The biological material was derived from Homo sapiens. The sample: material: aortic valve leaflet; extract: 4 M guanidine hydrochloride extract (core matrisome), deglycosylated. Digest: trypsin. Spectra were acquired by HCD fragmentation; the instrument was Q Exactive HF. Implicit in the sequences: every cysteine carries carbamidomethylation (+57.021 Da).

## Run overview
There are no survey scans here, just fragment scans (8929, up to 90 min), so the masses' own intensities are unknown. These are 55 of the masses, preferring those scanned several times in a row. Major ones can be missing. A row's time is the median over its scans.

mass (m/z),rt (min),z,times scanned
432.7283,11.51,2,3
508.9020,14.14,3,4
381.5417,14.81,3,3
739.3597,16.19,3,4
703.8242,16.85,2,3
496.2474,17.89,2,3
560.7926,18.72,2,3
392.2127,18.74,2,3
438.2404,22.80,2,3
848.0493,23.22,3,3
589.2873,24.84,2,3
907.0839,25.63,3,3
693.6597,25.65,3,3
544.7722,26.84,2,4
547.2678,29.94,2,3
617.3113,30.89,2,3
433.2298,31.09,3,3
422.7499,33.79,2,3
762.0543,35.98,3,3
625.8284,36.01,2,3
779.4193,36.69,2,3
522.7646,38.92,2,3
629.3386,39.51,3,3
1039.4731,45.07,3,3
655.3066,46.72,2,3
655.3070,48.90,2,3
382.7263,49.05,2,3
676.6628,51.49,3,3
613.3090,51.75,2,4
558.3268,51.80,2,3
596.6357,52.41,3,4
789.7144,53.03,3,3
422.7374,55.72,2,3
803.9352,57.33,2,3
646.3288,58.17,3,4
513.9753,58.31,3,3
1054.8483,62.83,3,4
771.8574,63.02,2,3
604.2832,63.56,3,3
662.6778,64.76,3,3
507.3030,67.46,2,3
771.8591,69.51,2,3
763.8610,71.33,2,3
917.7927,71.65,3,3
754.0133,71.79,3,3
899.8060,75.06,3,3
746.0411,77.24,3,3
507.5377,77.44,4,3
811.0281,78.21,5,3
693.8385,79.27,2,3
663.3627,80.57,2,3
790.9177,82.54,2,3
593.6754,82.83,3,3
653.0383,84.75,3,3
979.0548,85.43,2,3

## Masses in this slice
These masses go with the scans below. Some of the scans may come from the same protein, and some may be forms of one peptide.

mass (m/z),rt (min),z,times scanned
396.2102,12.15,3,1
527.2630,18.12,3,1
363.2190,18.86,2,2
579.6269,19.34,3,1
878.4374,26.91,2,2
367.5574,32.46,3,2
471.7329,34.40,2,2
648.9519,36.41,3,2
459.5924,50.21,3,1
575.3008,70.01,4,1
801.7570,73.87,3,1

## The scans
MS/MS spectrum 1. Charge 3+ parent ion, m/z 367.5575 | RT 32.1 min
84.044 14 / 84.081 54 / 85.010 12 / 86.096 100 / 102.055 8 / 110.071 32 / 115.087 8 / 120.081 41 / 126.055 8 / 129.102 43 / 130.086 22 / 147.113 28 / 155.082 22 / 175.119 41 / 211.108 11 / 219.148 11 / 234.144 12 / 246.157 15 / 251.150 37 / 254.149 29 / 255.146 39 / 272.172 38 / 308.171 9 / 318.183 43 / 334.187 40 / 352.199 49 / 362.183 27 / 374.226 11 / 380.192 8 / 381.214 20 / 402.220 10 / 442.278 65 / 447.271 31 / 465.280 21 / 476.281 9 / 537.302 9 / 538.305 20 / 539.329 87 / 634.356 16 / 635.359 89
Assignments: 175.119: y1 | 272.172: y2 | 442.278: y4 | 539.329: y5 | 251.150: b2 | 352.199: b3 | 465.280: b4 | 255.146: y2-NH3 | 334.187: b3-H2O | 447.271: b4-H2O | 155.082: internal-PG | 86.096: imm(L/I) | 110.071: imm(H)
Proposed peptide: LHTLPPGLPR
Assignment confidence: 99%
Protein: Podocan (PODN, Q7Z5L7)

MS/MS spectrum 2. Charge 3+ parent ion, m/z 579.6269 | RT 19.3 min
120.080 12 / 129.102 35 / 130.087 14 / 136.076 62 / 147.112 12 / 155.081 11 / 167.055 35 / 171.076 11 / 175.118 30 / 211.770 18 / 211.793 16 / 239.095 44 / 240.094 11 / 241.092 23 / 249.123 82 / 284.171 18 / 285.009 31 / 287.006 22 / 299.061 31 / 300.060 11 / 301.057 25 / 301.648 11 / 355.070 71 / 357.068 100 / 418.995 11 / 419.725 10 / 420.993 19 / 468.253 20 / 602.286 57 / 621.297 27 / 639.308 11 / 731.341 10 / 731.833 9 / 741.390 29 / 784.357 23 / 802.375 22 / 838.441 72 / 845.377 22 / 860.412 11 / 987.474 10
Assignments: 147.112: y1 | 284.171: y2 | 741.390: y7 | 838.441: y8 | 419.725: y8(2+) | 468.253: y9(2+) | 639.308: b6 | 802.375: b7 | 129.102: y1-H2O | 130.087: y1-NH3 | 249.123: y4-NH3(2+) | 621.297: b6-H2O | 784.357: b7-H2O | 136.076: imm(Y)
Proposed peptide: IDHSVSYPPGAVTEHK
Assignment confidence: 90%
Protein: Versican core protein (VCAN, P13611)

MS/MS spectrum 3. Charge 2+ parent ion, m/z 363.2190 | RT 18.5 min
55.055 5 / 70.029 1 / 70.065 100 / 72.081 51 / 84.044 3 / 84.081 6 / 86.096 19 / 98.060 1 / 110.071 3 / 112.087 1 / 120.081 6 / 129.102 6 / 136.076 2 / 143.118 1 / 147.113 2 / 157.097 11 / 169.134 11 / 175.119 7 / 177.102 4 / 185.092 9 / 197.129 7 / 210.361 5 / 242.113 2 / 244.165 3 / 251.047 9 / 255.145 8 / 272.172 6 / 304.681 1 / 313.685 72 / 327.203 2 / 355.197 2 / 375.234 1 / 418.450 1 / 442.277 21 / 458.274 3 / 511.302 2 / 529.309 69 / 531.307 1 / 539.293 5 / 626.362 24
Assignments: 175.119: y1 | 272.172: y2 | 442.277: y4 | 529.309: y5 | 626.362: y6 | 313.685: y6(2+) | 197.129: b2 | 255.145: y2-NH3 | 511.302: y5-H2O | 304.681: y6-H2O(2+) | 169.134: a2 | 157.097: internal-PS-CO | 185.092: internal-PS | 242.113: internal-PSG | 355.197: internal-PSGL | 70.065: imm(P) | 72.081: imm(V) | 86.096: imm(L/I) | 112.087: imm(R-NH3)
Proposed peptide: VPSGLPR
Assignment confidence: 99%
Protein: Podocan (PODN, Q7Z5L7)

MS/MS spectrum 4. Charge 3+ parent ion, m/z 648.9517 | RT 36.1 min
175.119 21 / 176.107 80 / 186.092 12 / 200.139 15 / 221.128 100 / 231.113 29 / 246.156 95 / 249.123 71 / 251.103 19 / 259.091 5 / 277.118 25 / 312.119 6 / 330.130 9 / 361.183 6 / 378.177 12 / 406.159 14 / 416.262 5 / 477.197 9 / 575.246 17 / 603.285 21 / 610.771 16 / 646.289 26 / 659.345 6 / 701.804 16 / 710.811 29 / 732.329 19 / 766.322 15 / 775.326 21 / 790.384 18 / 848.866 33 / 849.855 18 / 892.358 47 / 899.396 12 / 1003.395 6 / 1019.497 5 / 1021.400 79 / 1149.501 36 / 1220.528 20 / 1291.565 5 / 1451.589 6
Assignments: 175.119: y1 | 246.156: y2 | 361.183: y3 | 603.285: y5 | 732.329: y6 | 892.358: y7 | 1021.400: y8 | 1149.501: y9 | 575.246: y9(2+) | 1220.528: y10 | 610.771: y10(2+) | 1291.565: y11 | 646.289: y11(2+) | 710.811: y12(2+) | 775.326: y13(2+) | 848.866: y14(2+) | 899.396: y15(2+) | 249.123: b2 | 1003.395: y8-H2O | 701.804: y12-H2O(2+) | 766.322: y13-H2O(2+) | 231.113: b2-H2O | 378.177: b3-H2O | 221.128: a2 | 200.139: internal-AK | 259.091: internal-EE | 277.118: internal-FE | 312.119: internal-EEA-H2O | 330.130: internal-EEA | 406.159: internal-FEE | 477.197: internal-FEEA
Proposed peptide: FTFEEAAKECENQDAR
Assignment confidence: 99%
Protein: Versican core protein (VCAN, P13611)

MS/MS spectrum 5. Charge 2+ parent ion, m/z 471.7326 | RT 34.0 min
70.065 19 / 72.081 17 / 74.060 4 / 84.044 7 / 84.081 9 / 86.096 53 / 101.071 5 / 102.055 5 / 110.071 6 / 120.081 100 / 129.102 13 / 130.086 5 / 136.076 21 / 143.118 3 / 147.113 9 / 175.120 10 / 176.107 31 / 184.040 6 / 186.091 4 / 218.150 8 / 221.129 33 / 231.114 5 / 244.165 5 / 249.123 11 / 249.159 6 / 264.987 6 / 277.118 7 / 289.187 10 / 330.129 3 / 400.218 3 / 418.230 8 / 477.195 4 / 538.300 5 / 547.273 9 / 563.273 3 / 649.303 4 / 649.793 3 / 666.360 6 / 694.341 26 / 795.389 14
Compared with scan 4, the neutral mass is about 1002.38 Da lighter. The peaks in common include that scan's b2. Shifted by that mass: scan 4's y9 to 147.113 (y1 here), y10 to 218.150 (y2 here), y11 to 289.187 (y3 here).
Assignments: 147.113: y1 | 218.150: y2 | 289.187: y3 | 418.230: y4 | 547.273: y5 | 694.341: y6 | 795.389: y7 | 249.123: b2 | 129.102: y1-H2O | 130.086: y1-NH3 | 400.218: y4-H2O | 231.114: b2-H2O | 221.129: a2 | 277.118: internal-FE | 330.129: internal-EEA | 477.195: internal-FEEA | 74.060: imm(T) | 84.044: imm(E-H2O) | 84.081: imm(K-NH3) | 102.055: imm(E) | 120.081: imm(F)
Proposed peptide: FTFEEAAK
Assignment confidence: 99%
Protein: Versican core protein (VCAN, P13611)

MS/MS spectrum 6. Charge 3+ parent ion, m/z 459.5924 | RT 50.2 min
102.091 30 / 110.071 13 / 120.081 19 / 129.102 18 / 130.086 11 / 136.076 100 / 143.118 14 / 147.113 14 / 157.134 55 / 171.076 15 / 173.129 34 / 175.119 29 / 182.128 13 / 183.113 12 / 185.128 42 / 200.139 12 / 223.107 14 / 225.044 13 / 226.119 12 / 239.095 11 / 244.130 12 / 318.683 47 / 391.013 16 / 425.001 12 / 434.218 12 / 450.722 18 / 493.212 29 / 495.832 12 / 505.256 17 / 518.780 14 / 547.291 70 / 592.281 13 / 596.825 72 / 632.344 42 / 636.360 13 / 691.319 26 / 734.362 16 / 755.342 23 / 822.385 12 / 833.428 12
Assignments: 175.119: y1 | 636.360: y5 | 318.683: y5(2+) | 518.780: y9(2+) | 547.291: y10(2+) | 596.825: y11(2+) | 632.344: y12(2+) | 185.128: b2 | 734.362: y6-NH3 | 833.428: y7-NH3 | 157.134: a2 | 226.119: internal-VGS-H2O | 244.130: internal-VGS | 120.081: imm(F)
Proposed peptide: LAVGSVVDSAFRR
Assignment confidence: 99%
Protein: Podocan (PODN, Q7Z5L7)

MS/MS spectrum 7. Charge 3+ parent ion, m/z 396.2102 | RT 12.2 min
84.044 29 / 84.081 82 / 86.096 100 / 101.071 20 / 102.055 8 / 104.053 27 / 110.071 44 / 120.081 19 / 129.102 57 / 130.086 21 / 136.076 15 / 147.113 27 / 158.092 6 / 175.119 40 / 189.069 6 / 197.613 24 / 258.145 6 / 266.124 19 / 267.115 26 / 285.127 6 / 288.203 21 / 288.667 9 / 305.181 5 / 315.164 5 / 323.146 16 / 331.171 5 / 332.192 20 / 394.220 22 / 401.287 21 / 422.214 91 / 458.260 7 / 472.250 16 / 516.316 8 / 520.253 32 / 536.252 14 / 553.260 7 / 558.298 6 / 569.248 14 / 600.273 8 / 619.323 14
Assignments: 175.119: y1 | 288.203: y2 | 401.287: y3 | 516.316: y4 | 558.298: y9(2+) | 600.273: b5 | 158.092: y1-NH3 | 84.044: imm(E-H2O) | 86.096: imm(L/I) | 102.055: imm(E)
Proposed peptide: AERENADIIR
Assignment confidence: 95%
Protein: ATPase family AAA domain-containing protein 3A (ATAD3A, Q9NVI7) (or a close relative)

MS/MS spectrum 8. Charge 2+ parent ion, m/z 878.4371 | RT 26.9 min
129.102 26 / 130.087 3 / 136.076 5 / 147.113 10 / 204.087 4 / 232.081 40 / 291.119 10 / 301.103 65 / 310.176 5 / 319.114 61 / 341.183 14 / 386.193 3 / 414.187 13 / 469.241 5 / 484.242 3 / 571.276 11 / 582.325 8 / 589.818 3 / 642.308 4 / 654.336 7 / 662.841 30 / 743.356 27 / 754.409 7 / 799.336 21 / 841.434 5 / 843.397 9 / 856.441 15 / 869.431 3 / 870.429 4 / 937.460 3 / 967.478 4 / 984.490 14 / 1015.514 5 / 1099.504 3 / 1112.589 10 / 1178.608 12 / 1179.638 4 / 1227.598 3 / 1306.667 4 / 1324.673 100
Assignments: 147.113: y1 | 310.176: y2 | 484.242: y4 | 571.276: y5 | 642.308: y6 | 743.356: y7 | 856.441: y8 | 984.490: y9 | 1112.589: y10 | 1324.673: y12 | 662.841: y12(2+) | 129.102: y1-H2O | 130.087: y1-NH3 | 967.478: y9-NH3 | 1306.667: y12-H2O | 341.183: internal-PDK | 469.241: internal-PDKQ | 582.325: internal-PDKQI | 136.076: imm(Y)
Proposed peptide: N[+0.9840]NSIPDKQITASSSYK as its M+2 isotope
Assignment confidence: 45%
Competing matches: NN[+0.9840]SIPDKQITASSSYK as its M+2 isotope, 40%
Protein: Lactadherin (MFGE8, Q08431)

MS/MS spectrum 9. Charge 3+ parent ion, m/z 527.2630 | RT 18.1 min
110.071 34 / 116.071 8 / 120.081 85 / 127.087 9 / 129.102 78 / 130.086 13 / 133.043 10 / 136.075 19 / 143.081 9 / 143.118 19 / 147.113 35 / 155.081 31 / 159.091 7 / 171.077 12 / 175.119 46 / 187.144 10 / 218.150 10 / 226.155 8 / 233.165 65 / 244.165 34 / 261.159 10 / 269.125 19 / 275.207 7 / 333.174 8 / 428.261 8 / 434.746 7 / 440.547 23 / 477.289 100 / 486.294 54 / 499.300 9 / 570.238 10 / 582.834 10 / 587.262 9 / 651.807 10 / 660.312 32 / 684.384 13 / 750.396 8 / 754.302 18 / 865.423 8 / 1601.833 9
Assignments: 147.113: y1 | 275.207: y2 | 499.300: y4 | 750.396: y6 | 865.423: y7 | 660.312: y11(2+) | 440.547: y11(3+) | 261.159: b2 | 129.102: y1-H2O | 130.086: y1-NH3 | 651.807: y11-NH3(2+) | 233.165: a2 | 269.125: internal-PGN | 110.071: imm(H) | 120.081: imm(F) | 159.091: imm(W)
Proposed peptide: IFPGNWDNHSHKK
Assignment confidence: 99%
Protein: Lactadherin (MFGE8, Q08431)

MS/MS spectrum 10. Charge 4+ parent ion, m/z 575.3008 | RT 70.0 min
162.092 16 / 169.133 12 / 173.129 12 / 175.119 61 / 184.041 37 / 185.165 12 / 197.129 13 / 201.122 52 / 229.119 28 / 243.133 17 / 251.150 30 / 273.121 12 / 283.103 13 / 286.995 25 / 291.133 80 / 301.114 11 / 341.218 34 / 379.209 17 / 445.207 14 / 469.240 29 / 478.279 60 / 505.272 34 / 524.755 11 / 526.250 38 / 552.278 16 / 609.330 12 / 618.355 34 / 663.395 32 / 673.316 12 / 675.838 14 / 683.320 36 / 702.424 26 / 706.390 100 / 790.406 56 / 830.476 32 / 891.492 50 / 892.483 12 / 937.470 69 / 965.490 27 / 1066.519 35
Assignments: 175.119: y1 | 505.272: y4 | 618.355: y5 | 790.406: y7 | 937.470: y8 | 469.240: y8(2+) | 1066.519: y9 | 675.838: y12(2+) | 251.150: b2 | 379.209: b3 | 478.279: b4 | 706.390: b6 | 273.121: y2-NH3 | 524.755: y9-H2O(2+) | 173.129: internal-IS-CO | 201.122: internal-IS | 229.119: internal-LD | 243.133: internal-IE | 283.103: internal-EGN-H2O | 301.114: internal-EGN | 341.218: internal-LQV
Proposed peptide: HLQVLDIEGNLEFGDISKDR
Assignment confidence: 99%
Protein: Podocan (PODN, Q7Z5L7)

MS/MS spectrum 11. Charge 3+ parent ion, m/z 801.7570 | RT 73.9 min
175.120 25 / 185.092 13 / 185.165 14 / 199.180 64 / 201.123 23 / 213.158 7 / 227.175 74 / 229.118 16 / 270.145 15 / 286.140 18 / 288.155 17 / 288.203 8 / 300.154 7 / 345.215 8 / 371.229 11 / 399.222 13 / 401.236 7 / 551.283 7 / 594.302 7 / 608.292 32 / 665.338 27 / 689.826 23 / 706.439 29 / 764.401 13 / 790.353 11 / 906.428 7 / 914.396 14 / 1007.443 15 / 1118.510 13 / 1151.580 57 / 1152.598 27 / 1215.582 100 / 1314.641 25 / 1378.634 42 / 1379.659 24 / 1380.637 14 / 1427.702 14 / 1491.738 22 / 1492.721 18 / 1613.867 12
Assignments: 175.120: y1 | 790.353: y6 | 1118.510: y9 | 1215.582: y10 | 608.292: y10(2+) | 1378.634: y11 | 689.826: y11(2+) | 1491.738: y12 | 227.175: b2 | 1151.580: y10-CH4SO | 1314.641: y11-CH4SO | 199.180: a2 | 185.092: internal-PS | 185.165: internal-LV-CO | 201.123: internal-IS | 213.158: internal-LV | 229.118: internal-VE | 270.145: internal-STV-H2O | 286.140: internal-VEG | 288.155: internal-STV | 300.154: internal-EGI | 399.222: internal-LVEG
Proposed peptide: ILVEGISTVIYPSLQTEM[+15.9949]THR
Assignment confidence: 90%
Protein: Versican core protein (VCAN, P13611)

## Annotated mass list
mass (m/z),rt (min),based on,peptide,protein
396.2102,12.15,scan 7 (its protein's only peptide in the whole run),AERENADIIR,ATAD3A (or a close relative) (rests on one peptide)
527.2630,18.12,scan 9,IFPGNWDNHSHKK,MFGE8
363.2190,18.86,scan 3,VPSGLPR,PODN
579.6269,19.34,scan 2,IDHSVSYPPGAVTEHK,VCAN
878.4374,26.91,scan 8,N[+0.9840]NSIPDKQITASSSYK as its M+2 isotope (uncertain),MFGE8
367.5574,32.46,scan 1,LHTLPPGLPR,PODN
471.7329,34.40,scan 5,FTFEEAAK,VCAN
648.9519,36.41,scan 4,FTFEEAAKECENQDAR,VCAN
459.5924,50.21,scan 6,LAVGSVVDSAFRR,PODN
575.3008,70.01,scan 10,HLQVLDIEGNLEFGDISKDR,PODN
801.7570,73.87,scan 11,ILVEGISTVIYPSLQTEM[+15.9949]THR,VCAN

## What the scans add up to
- Scans 1, 3, 6 and 10: 4 peptides of Podocan (PODN, Q7Z5L7). These scans cover residues 374-380, 442-451, 558-570 and 573-592 of its 613 residues.
- Scans 2, 4, 5 and 11: 4 peptides of Versican core protein (VCAN, P13611). These scans cover residues 261-276, 663-683 and 1098-1113 of its 3396 residues.
- Scans 8 and 9: 2 peptides of Lactadherin (MFGE8, Q08431). These scans cover residues 238-253 and 343-355 of its 387 residues.